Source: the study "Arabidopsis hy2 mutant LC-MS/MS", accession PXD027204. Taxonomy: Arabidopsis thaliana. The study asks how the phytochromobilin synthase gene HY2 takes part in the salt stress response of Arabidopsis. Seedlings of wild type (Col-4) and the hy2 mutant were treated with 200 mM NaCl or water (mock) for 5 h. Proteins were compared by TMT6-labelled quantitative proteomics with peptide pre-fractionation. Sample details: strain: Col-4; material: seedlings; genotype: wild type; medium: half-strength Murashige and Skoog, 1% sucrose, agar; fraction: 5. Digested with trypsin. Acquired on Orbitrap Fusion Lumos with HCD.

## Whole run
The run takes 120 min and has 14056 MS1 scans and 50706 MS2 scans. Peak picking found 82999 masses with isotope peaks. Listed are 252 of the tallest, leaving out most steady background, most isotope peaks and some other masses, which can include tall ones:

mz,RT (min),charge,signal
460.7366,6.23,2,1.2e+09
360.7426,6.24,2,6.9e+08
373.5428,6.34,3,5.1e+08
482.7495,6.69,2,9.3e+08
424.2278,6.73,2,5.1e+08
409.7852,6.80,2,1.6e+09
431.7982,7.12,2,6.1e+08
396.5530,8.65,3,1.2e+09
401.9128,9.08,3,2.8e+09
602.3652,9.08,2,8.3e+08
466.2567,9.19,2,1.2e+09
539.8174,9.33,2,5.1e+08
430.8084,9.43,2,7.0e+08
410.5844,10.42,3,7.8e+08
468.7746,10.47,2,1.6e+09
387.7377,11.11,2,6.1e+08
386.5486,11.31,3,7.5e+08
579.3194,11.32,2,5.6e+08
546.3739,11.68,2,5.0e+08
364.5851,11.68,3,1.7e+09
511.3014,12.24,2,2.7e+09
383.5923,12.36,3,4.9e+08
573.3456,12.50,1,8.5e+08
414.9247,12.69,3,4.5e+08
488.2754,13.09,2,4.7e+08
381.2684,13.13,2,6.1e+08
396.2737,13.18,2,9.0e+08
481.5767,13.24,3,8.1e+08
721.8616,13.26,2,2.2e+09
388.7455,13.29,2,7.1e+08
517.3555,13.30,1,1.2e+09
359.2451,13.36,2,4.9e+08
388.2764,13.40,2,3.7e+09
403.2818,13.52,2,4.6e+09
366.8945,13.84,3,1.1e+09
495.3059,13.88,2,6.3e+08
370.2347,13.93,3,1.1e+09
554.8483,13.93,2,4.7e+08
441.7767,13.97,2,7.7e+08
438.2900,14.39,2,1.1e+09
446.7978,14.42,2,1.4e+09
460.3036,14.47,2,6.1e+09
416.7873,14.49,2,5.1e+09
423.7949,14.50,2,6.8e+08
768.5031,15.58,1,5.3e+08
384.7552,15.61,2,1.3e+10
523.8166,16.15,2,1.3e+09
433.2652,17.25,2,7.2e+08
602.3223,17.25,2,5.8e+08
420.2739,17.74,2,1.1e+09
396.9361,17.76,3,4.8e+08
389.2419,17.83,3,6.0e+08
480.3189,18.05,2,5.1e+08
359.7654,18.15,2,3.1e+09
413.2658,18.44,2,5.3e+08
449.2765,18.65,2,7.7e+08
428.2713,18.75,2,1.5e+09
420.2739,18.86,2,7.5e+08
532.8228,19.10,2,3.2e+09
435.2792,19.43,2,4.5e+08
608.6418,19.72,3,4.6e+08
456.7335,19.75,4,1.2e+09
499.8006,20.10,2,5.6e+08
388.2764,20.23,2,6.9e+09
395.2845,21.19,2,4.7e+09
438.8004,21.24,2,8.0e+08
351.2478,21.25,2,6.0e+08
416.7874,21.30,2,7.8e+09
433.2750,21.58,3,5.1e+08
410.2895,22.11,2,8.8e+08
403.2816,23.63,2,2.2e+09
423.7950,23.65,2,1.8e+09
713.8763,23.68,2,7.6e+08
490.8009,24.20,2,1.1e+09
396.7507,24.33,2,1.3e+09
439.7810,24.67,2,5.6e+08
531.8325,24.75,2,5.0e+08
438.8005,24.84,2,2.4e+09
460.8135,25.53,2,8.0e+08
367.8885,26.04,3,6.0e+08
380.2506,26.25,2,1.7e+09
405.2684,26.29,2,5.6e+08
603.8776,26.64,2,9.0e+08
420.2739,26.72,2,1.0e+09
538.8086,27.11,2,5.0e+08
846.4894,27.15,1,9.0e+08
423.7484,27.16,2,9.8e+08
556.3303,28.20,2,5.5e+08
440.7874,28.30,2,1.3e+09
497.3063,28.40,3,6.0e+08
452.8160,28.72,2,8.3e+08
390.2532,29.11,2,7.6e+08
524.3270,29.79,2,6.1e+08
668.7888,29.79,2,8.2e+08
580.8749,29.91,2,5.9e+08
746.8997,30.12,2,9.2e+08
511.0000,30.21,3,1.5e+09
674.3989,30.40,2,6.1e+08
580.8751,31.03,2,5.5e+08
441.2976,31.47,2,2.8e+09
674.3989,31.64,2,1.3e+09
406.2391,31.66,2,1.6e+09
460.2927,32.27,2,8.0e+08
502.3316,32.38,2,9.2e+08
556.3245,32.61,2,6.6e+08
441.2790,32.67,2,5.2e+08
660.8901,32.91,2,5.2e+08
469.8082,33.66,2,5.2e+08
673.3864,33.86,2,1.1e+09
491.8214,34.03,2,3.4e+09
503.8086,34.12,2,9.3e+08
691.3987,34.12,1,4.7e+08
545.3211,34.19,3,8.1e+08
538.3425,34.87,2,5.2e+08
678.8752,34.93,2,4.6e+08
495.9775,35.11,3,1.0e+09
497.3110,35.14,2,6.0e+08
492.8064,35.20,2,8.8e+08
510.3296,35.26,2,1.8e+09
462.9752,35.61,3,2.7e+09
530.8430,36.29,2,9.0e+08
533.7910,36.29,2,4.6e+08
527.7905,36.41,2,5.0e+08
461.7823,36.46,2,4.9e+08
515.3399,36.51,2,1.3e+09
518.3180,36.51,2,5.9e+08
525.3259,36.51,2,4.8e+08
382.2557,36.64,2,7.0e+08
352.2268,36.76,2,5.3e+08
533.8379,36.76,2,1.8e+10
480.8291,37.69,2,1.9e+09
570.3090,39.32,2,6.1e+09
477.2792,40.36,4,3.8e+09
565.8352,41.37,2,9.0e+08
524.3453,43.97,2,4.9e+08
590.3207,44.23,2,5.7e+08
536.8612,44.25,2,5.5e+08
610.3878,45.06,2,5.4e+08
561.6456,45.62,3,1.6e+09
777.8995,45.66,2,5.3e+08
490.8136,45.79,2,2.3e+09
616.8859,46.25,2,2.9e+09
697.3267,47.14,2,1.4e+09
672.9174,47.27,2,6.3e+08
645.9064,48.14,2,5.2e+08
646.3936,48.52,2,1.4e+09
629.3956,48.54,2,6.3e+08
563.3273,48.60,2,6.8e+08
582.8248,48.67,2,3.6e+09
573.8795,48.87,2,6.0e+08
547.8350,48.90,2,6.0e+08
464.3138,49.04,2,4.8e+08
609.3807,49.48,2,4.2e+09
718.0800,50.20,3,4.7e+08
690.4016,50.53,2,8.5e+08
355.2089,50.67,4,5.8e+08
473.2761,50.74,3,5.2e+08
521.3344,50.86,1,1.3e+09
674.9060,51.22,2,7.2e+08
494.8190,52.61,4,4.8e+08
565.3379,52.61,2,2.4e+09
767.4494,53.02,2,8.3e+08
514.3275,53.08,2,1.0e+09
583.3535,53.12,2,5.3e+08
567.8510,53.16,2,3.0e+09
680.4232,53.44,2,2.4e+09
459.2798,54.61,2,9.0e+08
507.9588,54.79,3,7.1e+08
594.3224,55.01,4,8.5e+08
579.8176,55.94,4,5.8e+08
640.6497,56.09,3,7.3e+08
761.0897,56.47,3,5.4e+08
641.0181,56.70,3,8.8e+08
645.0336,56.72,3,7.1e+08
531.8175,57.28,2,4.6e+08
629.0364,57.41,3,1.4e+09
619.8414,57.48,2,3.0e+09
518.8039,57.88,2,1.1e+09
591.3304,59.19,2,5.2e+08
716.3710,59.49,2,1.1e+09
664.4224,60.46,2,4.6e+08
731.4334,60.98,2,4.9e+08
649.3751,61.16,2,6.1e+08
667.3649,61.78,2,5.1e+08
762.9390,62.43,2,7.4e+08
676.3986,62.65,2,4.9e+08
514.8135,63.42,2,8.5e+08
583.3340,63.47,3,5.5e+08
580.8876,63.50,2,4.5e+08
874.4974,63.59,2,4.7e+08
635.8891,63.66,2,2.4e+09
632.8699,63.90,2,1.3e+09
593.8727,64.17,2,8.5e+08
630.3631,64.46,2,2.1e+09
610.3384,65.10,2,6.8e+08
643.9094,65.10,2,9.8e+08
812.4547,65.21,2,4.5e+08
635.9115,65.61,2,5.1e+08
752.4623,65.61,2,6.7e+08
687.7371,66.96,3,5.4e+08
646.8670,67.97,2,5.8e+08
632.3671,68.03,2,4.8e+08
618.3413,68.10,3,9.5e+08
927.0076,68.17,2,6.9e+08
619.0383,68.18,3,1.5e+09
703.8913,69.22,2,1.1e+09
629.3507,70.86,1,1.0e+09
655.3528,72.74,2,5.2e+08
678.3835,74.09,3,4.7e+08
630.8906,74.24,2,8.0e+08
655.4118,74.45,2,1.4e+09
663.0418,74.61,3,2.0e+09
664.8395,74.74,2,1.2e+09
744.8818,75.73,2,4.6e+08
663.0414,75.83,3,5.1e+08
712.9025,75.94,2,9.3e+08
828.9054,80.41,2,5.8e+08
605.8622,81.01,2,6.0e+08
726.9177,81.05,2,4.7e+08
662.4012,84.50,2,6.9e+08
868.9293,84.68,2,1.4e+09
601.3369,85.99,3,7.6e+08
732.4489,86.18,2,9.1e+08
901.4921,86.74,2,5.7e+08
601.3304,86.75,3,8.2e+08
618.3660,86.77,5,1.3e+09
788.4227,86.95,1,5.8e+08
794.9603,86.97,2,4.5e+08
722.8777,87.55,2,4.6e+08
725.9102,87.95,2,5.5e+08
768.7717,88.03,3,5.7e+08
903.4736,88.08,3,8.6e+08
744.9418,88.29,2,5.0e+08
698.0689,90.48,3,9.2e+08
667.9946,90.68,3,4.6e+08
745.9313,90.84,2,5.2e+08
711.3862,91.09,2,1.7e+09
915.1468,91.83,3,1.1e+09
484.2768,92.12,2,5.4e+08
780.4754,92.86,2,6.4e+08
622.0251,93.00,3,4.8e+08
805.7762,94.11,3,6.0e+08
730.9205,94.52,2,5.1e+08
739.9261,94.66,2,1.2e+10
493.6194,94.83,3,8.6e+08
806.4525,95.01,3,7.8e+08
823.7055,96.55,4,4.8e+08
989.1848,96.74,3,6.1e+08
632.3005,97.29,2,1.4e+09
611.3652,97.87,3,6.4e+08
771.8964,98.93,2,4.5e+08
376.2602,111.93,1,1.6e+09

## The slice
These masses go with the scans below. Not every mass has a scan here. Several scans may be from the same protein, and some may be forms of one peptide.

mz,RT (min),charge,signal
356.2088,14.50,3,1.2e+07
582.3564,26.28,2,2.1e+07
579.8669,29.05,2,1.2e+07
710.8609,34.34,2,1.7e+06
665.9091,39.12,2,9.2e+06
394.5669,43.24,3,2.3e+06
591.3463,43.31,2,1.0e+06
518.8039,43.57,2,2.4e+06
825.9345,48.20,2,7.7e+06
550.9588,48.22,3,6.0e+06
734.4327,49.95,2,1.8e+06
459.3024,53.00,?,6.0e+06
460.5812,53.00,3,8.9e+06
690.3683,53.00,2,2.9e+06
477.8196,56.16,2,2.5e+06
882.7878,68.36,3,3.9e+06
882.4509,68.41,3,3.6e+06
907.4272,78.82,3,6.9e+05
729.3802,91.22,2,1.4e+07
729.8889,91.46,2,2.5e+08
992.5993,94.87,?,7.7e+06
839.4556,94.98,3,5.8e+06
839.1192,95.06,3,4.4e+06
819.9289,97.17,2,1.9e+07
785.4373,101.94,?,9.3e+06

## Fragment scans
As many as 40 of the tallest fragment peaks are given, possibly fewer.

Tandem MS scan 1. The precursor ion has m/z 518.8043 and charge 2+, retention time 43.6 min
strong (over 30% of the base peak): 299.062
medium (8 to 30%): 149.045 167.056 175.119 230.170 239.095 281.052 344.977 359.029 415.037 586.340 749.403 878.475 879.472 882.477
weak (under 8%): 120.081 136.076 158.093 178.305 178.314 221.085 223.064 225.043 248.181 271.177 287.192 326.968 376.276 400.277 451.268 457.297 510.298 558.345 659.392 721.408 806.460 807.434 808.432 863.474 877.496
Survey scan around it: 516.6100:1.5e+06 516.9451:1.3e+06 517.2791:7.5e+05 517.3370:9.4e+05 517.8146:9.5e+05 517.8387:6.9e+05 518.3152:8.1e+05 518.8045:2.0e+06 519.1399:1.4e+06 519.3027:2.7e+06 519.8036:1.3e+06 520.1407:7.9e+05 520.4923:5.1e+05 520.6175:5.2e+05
Identified fragments: 136.076 Imm-Y, 158.093 y1-NH3, 175.119 y1, 230.170 intact tag, 271.177 y2-NH3, 287.192 b1, 451.268 y3, 457.297 b3, 558.345 a4, 586.340 b4, 721.408 a5, 749.403 b5
Top candidate: [TMT6plex]-GVAEYIR (99%)
From: hypothetical protein (AT9943_LOCUS22042, A0A7G2FK42)

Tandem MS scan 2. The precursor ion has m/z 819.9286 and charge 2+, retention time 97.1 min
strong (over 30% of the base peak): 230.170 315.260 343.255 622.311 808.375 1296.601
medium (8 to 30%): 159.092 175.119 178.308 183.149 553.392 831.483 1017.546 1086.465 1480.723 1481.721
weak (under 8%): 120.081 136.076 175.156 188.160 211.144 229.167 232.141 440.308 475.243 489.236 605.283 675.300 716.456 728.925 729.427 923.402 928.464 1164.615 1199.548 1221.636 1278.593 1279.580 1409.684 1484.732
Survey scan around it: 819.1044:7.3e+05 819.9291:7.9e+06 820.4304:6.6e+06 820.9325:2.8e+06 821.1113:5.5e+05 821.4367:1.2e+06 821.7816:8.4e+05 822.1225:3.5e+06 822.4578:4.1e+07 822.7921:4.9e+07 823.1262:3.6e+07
Identified fragments: -
Top candidate: no confident match

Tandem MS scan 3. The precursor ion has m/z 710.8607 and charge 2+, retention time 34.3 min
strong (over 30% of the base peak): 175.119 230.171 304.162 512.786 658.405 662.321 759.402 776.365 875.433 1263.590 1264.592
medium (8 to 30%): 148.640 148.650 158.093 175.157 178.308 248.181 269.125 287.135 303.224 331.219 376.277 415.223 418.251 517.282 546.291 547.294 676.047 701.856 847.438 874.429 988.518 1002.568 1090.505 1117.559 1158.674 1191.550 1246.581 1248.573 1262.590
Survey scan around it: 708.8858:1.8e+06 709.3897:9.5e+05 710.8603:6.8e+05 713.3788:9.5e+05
Identified fragments: 158.093 y1-NH3, 175.119 y1, 230.171 intact tag, 287.135 y2-NH3, 303.224 a1, 304.162 y2, 331.219 b1, 418.251 b2, 546.291 y4, 547.294 b3, 662.321 b4, 701.856 precursor-H2O++, 759.402 y6, 776.365 b5, 847.438 a6, 874.429 y7, 875.433 b6, 988.518 b7, 1090.505 y9, 1117.559 b8
Top candidate: [TMT6plex]-TSEDNVLEER (99%)
From: Dynein beta chain, ciliary protein (At3g21400, Q9LIF6)

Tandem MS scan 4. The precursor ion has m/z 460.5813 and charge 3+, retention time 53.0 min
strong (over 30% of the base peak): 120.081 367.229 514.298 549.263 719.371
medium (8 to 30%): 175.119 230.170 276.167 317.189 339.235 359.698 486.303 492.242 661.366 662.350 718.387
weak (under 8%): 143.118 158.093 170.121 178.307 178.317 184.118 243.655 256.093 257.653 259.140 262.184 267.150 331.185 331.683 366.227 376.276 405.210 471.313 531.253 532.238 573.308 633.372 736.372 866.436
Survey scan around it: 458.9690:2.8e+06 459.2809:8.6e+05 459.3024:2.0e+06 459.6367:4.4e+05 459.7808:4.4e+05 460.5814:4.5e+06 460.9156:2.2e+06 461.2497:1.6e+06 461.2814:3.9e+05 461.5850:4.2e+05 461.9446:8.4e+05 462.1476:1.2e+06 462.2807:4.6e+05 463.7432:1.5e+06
Identified fragments: 120.081 Imm-F, 158.093 y1-NH3, 175.119 y1, 184.118 b1++, 230.170 intact tag, 257.653 b2++, 259.140 y2-NH3, 276.167 y2, 331.185 b3++, 339.235 a1, 359.698 b4++, 367.229 b1, 405.210 y3, 486.303 a2, 492.242 y4, 514.298 b2, 531.253 y5-H2O, 532.238 y5-NH3, 549.263 y5, 633.372 a3, 661.366 b3, 662.350 y6, 718.387 b4, 719.371 y7, 866.436 y8
Top candidate: [TMT6plex]-HFFGLGSETR (99%)
From: MtN19-like protein (Q9FLS7)

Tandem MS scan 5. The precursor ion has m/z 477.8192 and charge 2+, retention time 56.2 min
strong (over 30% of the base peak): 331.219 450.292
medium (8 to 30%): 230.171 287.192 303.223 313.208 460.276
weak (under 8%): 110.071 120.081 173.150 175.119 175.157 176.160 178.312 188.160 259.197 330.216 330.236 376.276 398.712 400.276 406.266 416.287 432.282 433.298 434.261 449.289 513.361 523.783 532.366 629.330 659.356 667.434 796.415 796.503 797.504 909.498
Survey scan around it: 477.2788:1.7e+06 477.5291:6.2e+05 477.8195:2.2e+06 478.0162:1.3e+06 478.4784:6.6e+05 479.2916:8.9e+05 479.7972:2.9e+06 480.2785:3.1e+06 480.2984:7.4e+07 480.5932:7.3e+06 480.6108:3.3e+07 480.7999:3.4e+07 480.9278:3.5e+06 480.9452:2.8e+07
Identified fragments: 175.119 y1, 230.171 intact tag, 259.197 a1, 287.192 b1, 400.276 b2, 513.361 b3, 667.434 b5
Top candidate: [TMT6plex]-GIIPGIR (60%)
From: Nudix hydrolase 20, chloroplastic (NUDT20, Q8VXZ0) (or a close relative), if the peptide is right
Another precursor seems to contribute: [TMT6plex]-LSGGDHIHAGTVVGK[TMT6plex] (4+, m/z 477.28): 376.276 y1, 433.298 y2, 532.366 y3, 659.356 b5, 796.415 b6, 909.498 b7

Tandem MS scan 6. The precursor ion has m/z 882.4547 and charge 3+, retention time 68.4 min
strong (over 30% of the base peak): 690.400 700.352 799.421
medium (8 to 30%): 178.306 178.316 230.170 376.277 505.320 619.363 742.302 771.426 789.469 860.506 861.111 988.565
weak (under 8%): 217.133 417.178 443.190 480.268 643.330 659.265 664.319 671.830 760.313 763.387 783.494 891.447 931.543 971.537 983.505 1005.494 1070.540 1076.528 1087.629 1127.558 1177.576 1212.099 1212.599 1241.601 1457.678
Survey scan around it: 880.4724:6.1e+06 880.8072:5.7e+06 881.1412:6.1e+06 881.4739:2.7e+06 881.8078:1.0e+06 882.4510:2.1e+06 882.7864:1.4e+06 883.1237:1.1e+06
Identified fragments: 230.170 intact tag, 376.277 y1, 443.190 internal PSSGN, 480.268 b2, 505.320 y2, 619.363 y3, 643.330 b3, 690.400 y4, 700.352 b4, 771.426 a5, 789.469 y5, 799.421 b5, 860.506 y6, 931.543 y7, 971.537 y8-NH3, 983.505 b7, 988.565 y8, 1070.540 b8, 1087.629 y9, 1127.558 b9, 1241.601 b10, 1457.678 b12
Top candidate: [TMT6plex]-SYYGVPSSGNTDTVGAAVANEK[TMT6plex] (99%)
From: Ethylene-insensitive protein 2 (EIN2, Q9S814)

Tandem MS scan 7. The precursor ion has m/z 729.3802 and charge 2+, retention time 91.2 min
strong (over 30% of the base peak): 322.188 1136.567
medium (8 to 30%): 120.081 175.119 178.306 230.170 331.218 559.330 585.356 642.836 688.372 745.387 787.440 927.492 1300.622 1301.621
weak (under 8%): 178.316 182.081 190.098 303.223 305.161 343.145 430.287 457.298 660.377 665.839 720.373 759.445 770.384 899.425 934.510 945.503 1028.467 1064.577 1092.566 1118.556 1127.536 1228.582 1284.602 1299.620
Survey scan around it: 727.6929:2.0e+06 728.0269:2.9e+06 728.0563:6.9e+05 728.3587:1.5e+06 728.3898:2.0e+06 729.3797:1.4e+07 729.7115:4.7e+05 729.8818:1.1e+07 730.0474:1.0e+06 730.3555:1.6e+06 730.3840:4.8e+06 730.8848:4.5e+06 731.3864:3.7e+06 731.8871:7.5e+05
Identified fragments: 120.081 Imm-F, 175.119 y1, 230.170 intact tag, 303.223 a1, 305.161 y2-NH3, 322.188 y2, 331.218 b1, 430.287 b2, 559.330 b3, 660.377 a4, 688.372 b4, 720.373 precursor-H2O++, 759.445 a5, 770.384 y6, 787.440 b5, 899.425 y7, 934.510 b6, 1028.467 y8, 1118.556 b8-H2O, 1127.536 y9, 1136.567 b8
Top candidate: [TMT6plex]-TVEEVFSDFR (99%)
From: PHD finger protein ALFIN-LIKE 6 (AL6, Q8S8M9) (or a close relative)

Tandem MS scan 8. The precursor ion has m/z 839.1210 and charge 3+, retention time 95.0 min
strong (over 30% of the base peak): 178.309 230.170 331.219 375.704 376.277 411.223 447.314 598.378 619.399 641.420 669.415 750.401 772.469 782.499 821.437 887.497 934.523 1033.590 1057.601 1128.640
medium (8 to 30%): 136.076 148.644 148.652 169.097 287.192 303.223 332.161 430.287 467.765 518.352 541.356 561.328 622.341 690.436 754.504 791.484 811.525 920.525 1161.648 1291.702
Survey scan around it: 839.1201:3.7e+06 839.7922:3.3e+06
Identified fragments: 136.076 Imm-Y, 230.170 intact tag, 303.223 a1, 331.219 b1, 376.277 y1, 430.287 y2-NH3, 447.314 y2, 518.352 y3, 619.399 y4, 622.341 b4, 690.436 y5, 750.401 b5, 791.484 y6, 821.437 b6, 920.525 y7, 934.523 b7, 1033.590 b8, 1161.648 b9, 1291.702 b10-NH3
Top candidate: [TMT6plex]-TAGYQALVQFTDAETATAAK[TMT6plex] (99%)
From: hypothetical protein (AT9943_LOCUS22042, A0A7G2FK42)

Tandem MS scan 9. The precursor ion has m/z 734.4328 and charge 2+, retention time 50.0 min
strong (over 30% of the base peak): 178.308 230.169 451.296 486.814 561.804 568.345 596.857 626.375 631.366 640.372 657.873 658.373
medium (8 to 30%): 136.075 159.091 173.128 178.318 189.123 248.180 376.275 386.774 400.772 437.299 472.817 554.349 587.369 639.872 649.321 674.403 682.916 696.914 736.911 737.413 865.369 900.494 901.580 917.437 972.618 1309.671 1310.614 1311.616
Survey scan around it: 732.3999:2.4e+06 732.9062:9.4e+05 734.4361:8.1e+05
Identified fragments: 136.075 Imm-Y, 189.123 y2, 230.169 intact tag, 486.814 b5++, 568.345 b6++, 596.857 b7++, 631.366 b8-H2O++, 640.372 b8++, 696.914 b9++, 901.580 b4, 972.618 b5
Top candidate: [TMT6plex]-K[TMT6plex]NVTAYGSLG (90%)
From: Ethylene-insensitive protein 2 (EIN2, Q9S814)

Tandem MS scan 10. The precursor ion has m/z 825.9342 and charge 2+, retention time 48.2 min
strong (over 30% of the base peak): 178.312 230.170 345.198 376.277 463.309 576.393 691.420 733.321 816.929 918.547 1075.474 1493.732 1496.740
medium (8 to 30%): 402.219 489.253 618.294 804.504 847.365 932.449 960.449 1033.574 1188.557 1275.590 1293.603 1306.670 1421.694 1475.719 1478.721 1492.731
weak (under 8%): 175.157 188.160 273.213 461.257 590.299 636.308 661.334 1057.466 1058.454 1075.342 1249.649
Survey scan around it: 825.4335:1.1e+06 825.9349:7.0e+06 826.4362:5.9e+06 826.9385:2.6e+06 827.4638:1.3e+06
Identified fragments: 230.170 intact tag, 345.198 b1, 376.277 y1, 402.219 b2, 461.257 a3, 463.309 y2, 489.253 b3, 576.393 y3, 590.299 a4, 618.294 b4, 691.420 y4, 733.321 b5, 804.504 y5, 816.929 precursor-H2O++, 847.365 b6, 918.547 y6, 932.449 a7, 960.449 b7, 1033.574 y7, 1057.466 b8-H2O, 1058.454 b8-NH3, 1075.474 b8, 1188.557 b9, 1249.649 y9, 1275.590 b10, 1306.670 y10
Top candidate: [TMT6plex]-DGSEDNLDLSK[TMT6plex] (99%)
From: Endoglucanase 10 (At1g75680, Q8LCP6)

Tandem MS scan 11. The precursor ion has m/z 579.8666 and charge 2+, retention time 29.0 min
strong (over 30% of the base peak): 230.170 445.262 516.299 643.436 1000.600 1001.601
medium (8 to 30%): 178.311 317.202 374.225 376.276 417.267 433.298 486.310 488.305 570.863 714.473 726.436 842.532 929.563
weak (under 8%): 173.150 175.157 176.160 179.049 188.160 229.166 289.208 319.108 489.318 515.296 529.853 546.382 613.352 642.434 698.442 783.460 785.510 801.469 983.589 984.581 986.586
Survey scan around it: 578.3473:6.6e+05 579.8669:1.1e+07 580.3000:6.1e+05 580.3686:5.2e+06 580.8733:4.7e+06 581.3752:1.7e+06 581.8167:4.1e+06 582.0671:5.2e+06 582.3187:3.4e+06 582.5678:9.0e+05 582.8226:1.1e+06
Identified fragments: 230.170 intact tag, 289.208 a1, 317.202 b1, 374.225 b2, 376.276 y1, 417.267 a3, 433.298 y2, 445.262 b3, 488.305 a4, 516.299 b4, 546.382 y3, 570.863 precursor-H2O++, 613.352 b5, 643.436 y4, 698.442 a6, 714.473 y5, 726.436 b6, 783.460 b7, 785.510 y6, 842.532 y7
Top candidate: [TMT6plex]-SGAAPLGK[TMT6plex] (99%)
From: 4-coumarate--CoA ligase-like 7 (4CLL7, Q9M0X9) (or a close relative)

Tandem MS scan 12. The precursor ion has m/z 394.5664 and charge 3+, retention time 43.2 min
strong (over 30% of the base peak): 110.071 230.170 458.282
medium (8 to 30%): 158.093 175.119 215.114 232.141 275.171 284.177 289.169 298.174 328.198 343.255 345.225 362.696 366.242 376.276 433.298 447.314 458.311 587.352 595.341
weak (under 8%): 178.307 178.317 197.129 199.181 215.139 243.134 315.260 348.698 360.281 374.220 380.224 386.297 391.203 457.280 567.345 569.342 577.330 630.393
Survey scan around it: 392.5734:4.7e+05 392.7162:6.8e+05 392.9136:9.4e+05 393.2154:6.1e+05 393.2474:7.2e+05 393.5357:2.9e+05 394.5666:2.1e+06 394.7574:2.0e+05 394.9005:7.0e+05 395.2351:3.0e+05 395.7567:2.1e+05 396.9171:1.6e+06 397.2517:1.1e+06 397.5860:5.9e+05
Identified fragments: 110.071 Imm-H, 158.093 y1-NH3, 175.119 y1, 215.114 y2-NH3, 215.139 internal EL-CO, 230.170 intact tag, 232.141 y2, 243.134 internal EL, 289.169 b3-H2O++, 298.174 b3++, 315.260 a1, 328.198 y3-NH3, 343.255 b1, 345.225 y3, 362.696 b4++, 458.282 b2, 458.311 y4, 567.345 a3, 569.342 y5-H2O, 577.330 b3-H2O, 587.352 y5, 595.341 b3
Top candidate: [TMT6plex]-IDHELLGR (99%)
From: At3g24040 (Q6NKY9)

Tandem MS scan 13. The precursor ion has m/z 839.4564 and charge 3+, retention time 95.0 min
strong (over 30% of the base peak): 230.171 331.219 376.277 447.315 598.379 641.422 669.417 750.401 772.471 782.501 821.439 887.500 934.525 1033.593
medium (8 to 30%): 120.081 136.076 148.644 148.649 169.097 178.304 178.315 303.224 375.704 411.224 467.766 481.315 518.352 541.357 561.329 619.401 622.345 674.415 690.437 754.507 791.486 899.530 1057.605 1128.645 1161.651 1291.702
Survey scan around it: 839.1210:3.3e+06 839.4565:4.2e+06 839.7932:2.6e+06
Identified fragments: 120.081 Imm-F, 136.076 Imm-Y, 230.171 intact tag, 303.224 a1, 331.219 b1, 376.277 y1, 447.315 y2, 518.352 y3, 619.401 y4, 622.345 b4, 690.437 y5, 750.401 b5, 791.486 y6, 821.439 b6, 934.525 b7, 1033.593 b8, 1161.651 b9, 1291.702 b10-NH3
Top candidate: [TMT6plex]-TAGYQALVQFTDAETATAAK[TMT6plex] selected as M+1 (99%)
From: hypothetical protein (AT9943_LOCUS22042, A0A7G2FK42)

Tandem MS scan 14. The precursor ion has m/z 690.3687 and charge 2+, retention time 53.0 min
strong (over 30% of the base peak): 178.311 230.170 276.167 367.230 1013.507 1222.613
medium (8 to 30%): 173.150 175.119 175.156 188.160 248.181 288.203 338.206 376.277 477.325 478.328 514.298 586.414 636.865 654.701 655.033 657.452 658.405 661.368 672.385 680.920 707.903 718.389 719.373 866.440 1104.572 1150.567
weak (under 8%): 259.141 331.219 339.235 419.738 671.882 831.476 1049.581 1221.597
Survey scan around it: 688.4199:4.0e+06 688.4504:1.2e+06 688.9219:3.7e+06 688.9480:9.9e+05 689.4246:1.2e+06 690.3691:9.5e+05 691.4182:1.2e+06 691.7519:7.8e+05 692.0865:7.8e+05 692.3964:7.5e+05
Same neutral mass as scan 4, at another charge and at about the same time. Recurring here: scan 4's b1, b2, b3, b4, y1, y2, y7 and y8.
Identified fragments: 175.119 y1, 230.170 intact tag, 259.141 y2-NH3, 276.167 y2, 339.235 a1, 367.230 b1, 514.298 b2, 661.368 b3, 718.389 b4, 719.373 y7, 831.476 b5, 866.440 y8, 1013.507 y9, 1104.572 b8
Top candidate: [TMT6plex]-HFFGLGSETR (99%)
From: MtN19-like protein (Q9FLS7)

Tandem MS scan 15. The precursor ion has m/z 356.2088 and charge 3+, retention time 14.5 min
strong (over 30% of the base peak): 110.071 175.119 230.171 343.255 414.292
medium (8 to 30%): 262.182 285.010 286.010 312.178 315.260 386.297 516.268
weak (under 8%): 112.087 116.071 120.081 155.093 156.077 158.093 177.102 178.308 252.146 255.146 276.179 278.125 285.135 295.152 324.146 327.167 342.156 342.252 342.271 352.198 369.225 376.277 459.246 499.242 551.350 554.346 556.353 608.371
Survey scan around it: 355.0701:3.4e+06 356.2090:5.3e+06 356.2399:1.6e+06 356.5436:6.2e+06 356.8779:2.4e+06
Identified fragments: 110.071 Imm-H, 112.087 Imm-R-NH3, 120.081 Imm-F, 158.093 y1-NH3, 175.119 y1, 230.171 intact tag, 276.179 b3++, 285.135 internal FH, 295.152 y2-NH3, 312.178 y2, 315.260 a1, 327.167 y5++, 342.156 internal HGF, 343.255 b1, 386.297 a2, 414.292 b2, 459.246 y3, 499.242 y4-NH3, 516.268 y4, 551.350 b3, 608.371 b4
Top candidate: [TMT6plex]-LAHGFHR (99%)
From: 4-coumarate--CoA ligase-like 7 (4CLL7, Q9M0X9)

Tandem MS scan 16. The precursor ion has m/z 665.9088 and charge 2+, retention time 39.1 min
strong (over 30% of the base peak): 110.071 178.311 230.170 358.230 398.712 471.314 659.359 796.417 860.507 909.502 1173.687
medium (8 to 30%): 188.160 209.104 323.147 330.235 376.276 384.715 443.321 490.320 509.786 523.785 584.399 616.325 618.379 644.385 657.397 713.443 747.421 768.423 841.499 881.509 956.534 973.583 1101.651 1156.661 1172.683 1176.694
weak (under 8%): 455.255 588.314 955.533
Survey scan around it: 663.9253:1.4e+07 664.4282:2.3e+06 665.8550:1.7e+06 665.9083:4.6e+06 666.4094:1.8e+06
Identified fragments: 230.170 intact tag, 330.235 a1, 358.230 b1, 376.276 y1, 443.321 a2, 471.314 b2, 490.320 y2, 584.399 b3, 618.379 y3, 657.397 precursor-NH3++, 713.443 b4, 747.421 y4, 841.499 b5, 860.507 y5, 973.583 y6
Top candidate: [TMT6plex]-QLLEQNK[TMT6plex] (99%)
From: Copia-like retroelement pol polyprotein (At2g19680, O82209)

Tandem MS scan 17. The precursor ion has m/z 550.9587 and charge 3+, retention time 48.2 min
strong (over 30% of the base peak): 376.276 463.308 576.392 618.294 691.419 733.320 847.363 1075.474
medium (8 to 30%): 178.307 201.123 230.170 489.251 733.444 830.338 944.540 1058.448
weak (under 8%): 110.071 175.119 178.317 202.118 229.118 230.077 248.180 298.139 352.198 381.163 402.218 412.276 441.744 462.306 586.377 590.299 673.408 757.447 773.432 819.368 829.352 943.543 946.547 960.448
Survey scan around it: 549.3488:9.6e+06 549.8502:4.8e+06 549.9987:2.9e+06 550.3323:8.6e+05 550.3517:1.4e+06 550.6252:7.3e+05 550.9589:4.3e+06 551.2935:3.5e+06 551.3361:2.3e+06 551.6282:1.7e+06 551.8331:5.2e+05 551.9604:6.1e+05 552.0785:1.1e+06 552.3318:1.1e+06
Same neutral mass as scan 10, in a different charge state and at about the same time. The peaks in common include scan 10's b5, b6, b7, b8, y1, y2, y3 and y4.
Identified fragments: 201.123 internal LS, 229.118 internal LD, 230.077 internal DN, 230.170 intact tag, 376.276 y1, 402.218 b2, 463.308 y2, 489.251 b3, 576.392 y3, 590.299 a4, 618.294 b4, 673.408 y4-H2O, 691.419 y4, 733.320 b5, 819.368 a6, 829.352 b6-H2O, 830.338 b6-NH3, 847.363 b6, 960.448 b7, 1058.448 b8-NH3, 1075.474 b8
Top candidate: [TMT6plex]-DGSEDNLDLSK[TMT6plex] (99%)
From: Endoglucanase 10 (At1g75680, Q8LCP6)

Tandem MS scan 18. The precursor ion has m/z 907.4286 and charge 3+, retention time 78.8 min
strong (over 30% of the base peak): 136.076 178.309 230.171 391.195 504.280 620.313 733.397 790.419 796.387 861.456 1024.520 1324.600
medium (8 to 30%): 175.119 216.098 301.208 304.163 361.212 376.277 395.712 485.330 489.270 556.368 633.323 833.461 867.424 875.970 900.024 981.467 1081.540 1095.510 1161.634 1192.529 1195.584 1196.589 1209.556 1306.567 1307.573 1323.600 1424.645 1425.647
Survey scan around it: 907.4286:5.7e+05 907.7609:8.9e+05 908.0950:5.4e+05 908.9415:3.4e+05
Identified fragments: 136.076 Imm-Y, 175.119 y1, 216.098 internal NT, 230.171 intact tag, 304.163 y2, 361.212 b1, 391.195 y3, 489.270 b2, 504.280 y4, 620.313 b3, 633.323 y5, 733.397 b4, 790.419 b5, 796.387 y6, 833.461 a6, 861.456 b6, 867.424 y7, 981.467 y8, 1024.520 b7, 1081.540 b8, 1095.510 y9, 1192.529 y10-NH3, 1195.584 b9, 1196.589 b9 isotope, 1209.556 y10, 1306.567 y11-NH3, 1307.573 y11-NH3 isotope, 1323.600 y11, 1324.600 y11 isotope, 1424.645 y12, 1425.647 y12 isotope
Top candidate: [TMT6plex]-MQMLGAYGNTTNNNNAYELSER (99%)
From: Ethylene-insensitive protein 2 (EIN2, Q9S814)

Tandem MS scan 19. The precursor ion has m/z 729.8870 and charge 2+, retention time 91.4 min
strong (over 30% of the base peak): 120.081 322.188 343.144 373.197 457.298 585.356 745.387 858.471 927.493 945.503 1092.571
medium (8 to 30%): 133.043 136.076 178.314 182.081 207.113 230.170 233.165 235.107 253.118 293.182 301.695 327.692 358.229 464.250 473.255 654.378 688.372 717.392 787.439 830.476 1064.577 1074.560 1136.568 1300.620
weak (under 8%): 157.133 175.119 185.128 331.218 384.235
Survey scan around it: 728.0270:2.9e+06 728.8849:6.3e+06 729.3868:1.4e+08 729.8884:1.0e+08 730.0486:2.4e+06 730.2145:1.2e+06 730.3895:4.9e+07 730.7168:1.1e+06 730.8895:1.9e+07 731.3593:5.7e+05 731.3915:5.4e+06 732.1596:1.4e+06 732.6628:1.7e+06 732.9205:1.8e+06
Identified fragments: 120.081 Imm-F, 175.119 y1, 230.170 intact tag, 322.188 y2, 331.218 b1, 688.372 b4, 787.439 b5, 1136.568 b8
Top candidate: [TMT6plex]-TVEEVFSDFR selected as M+1 (60%)
From: PHD finger protein ALFIN-LIKE 6 (AL6, Q8S8M9) (or a close relative), if the peptide is right

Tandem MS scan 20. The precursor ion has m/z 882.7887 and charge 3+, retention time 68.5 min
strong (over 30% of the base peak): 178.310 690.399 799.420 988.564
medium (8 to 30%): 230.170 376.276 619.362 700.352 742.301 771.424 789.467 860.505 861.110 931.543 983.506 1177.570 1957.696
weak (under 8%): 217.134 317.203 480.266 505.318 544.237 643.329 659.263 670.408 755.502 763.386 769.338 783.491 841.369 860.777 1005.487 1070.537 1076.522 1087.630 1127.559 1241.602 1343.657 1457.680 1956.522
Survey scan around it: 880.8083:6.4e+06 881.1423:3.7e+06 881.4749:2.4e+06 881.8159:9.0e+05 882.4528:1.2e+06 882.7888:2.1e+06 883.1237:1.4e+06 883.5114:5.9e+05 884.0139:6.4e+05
Identified fragments: 230.170 intact tag, 317.203 b1, 376.276 y1, 480.266 b2, 505.318 y2, 544.237 internal PSSGNT, 619.362 y3, 643.329 b3, 690.399 y4, 700.352 b4, 771.424 a5, 789.467 y5, 799.420 b5, 860.505 y6, 931.543 y7, 983.506 b7, 988.564 y8, 1070.537 b8, 1087.630 y9, 1127.559 b9, 1241.602 b10, 1457.680 b12
Top candidate: [TMT6plex]-SYYGVPSSGNTDTVGAAVANEK[TMT6plex] selected as M+1 (99%)
From: Ethylene-insensitive protein 2 (EIN2, Q9S814)

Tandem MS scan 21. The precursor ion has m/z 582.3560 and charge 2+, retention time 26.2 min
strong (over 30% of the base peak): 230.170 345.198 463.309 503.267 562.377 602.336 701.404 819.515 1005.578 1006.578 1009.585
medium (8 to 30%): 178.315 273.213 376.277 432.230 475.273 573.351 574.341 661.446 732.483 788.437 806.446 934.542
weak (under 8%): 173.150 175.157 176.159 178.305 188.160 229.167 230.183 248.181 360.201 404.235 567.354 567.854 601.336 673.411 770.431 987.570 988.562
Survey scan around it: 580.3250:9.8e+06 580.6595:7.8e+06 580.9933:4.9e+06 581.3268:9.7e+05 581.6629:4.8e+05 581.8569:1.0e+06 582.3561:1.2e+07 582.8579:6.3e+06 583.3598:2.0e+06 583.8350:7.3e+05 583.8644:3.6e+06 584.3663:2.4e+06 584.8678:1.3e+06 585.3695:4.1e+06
Identified fragments: 230.170 intact tag, 345.198 b1, 376.277 y1, 404.235 a2, 432.230 b2, 463.309 y2, 475.273 a3, 503.267 b3, 562.377 y3, 573.351 precursor-H2O++, 574.341 a4, 602.336 b4, 661.446 y4, 673.411 a5, 701.404 b5, 732.483 y5, 770.431 b6-H2O, 788.437 b6, 819.515 y6
Top candidate: [TMT6plex]-DSAVVSK[TMT6plex] (99%)
From: Fatty acid amide hydrolase (FAAH, Q7XJJ7)

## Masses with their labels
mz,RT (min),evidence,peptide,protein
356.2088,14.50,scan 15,[TMT6plex]-LAHGFHR,4CLL7
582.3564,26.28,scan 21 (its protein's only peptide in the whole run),[TMT6plex]-DSAVVSK[TMT6plex],FAAH (rests on one peptide)
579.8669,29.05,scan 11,[TMT6plex]-SGAAPLGK[TMT6plex],4CLL7 (or a close relative)
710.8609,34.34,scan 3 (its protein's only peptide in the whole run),[TMT6plex]-TSEDNVLEER,"Dynein beta chain, ciliary protein (Q9LIF6) (rests on one peptide)"
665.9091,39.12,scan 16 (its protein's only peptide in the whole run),[TMT6plex]-QLLEQNK[TMT6plex],Copia-like retroelement pol polyprotein (O82209) (rests on one peptide)
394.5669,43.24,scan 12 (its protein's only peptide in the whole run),[TMT6plex]-IDHELLGR,At3g24040 (Q6NKY9) (rests on one peptide)
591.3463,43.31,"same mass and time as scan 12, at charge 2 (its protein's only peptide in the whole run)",[TMT6plex]-IDHELLGR,At3g24040 (Q6NKY9) (rests on one peptide)
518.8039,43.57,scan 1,[TMT6plex]-GVAEYIR,hypothetical protein (A0A7G2FK42)
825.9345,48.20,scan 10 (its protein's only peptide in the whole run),[TMT6plex]-DGSEDNLDLSK[TMT6plex],At1g75680 (rests on one peptide)
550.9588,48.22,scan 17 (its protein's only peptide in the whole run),[TMT6plex]-DGSEDNLDLSK[TMT6plex],At1g75680 (rests on one peptide)
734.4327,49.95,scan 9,[TMT6plex]-K[TMT6plex]NVTAYGSLG,EIN2
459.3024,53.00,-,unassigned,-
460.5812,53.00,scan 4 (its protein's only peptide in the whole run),[TMT6plex]-HFFGLGSETR,MtN19-like protein (Q9FLS7) (rests on one peptide)
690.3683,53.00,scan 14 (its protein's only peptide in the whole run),[TMT6plex]-HFFGLGSETR,MtN19-like protein (Q9FLS7) (rests on one peptide)
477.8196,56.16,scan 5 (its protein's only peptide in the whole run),[TMT6plex]-GIIPGIR (uncertain),"NUDT20 (or a close relative), if the peptide is right (rests on one peptide)"
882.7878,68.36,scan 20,[TMT6plex]-SYYGVPSSGNTDTVGAAVANEK[TMT6plex] selected as M+1,EIN2
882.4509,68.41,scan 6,[TMT6plex]-SYYGVPSSGNTDTVGAAVANEK[TMT6plex],EIN2
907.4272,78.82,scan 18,[TMT6plex]-MQMLGAYGNTTNNNNAYELSER,EIN2
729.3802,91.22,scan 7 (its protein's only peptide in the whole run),[TMT6plex]-TVEEVFSDFR,AL6 (or a close relative) (rests on one peptide)
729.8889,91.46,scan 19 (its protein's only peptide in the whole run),[TMT6plex]-TVEEVFSDFR selected as M+1 (uncertain),"AL6 (or a close relative), if the peptide is right (rests on one peptide)"
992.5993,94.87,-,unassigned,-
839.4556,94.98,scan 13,[TMT6plex]-TAGYQALVQFTDAETATAAK[TMT6plex] selected as M+1,hypothetical protein (A0A7G2FK42)
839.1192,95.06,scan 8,[TMT6plex]-TAGYQALVQFTDAETATAAK[TMT6plex],hypothetical protein (A0A7G2FK42)
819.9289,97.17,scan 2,unassigned,-
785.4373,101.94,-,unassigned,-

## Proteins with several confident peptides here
- Scans 1, 8 and 13: 2 peptides of hypothetical protein (AT9943_LOCUS22042, A0A7G2FK42). These scans cover residues 149-168 and 600-606 of its 1183 residues.
- Scans 6, 9, 18 and 20: 3 peptides of Ethylene-insensitive protein 2 (EIN2, Q9S814). These scans cover residues 777-798, 899-920 and 1285-1294 of its 1294 residues.
- Scans 11 and 15: 2 peptides of 4-coumarate--CoA ligase-like 7 (4CLL7, Q9M0X9). These scans cover residues 67-73 and 314-321 of its 544 residues. 1 of the peptides could also come from a close relative.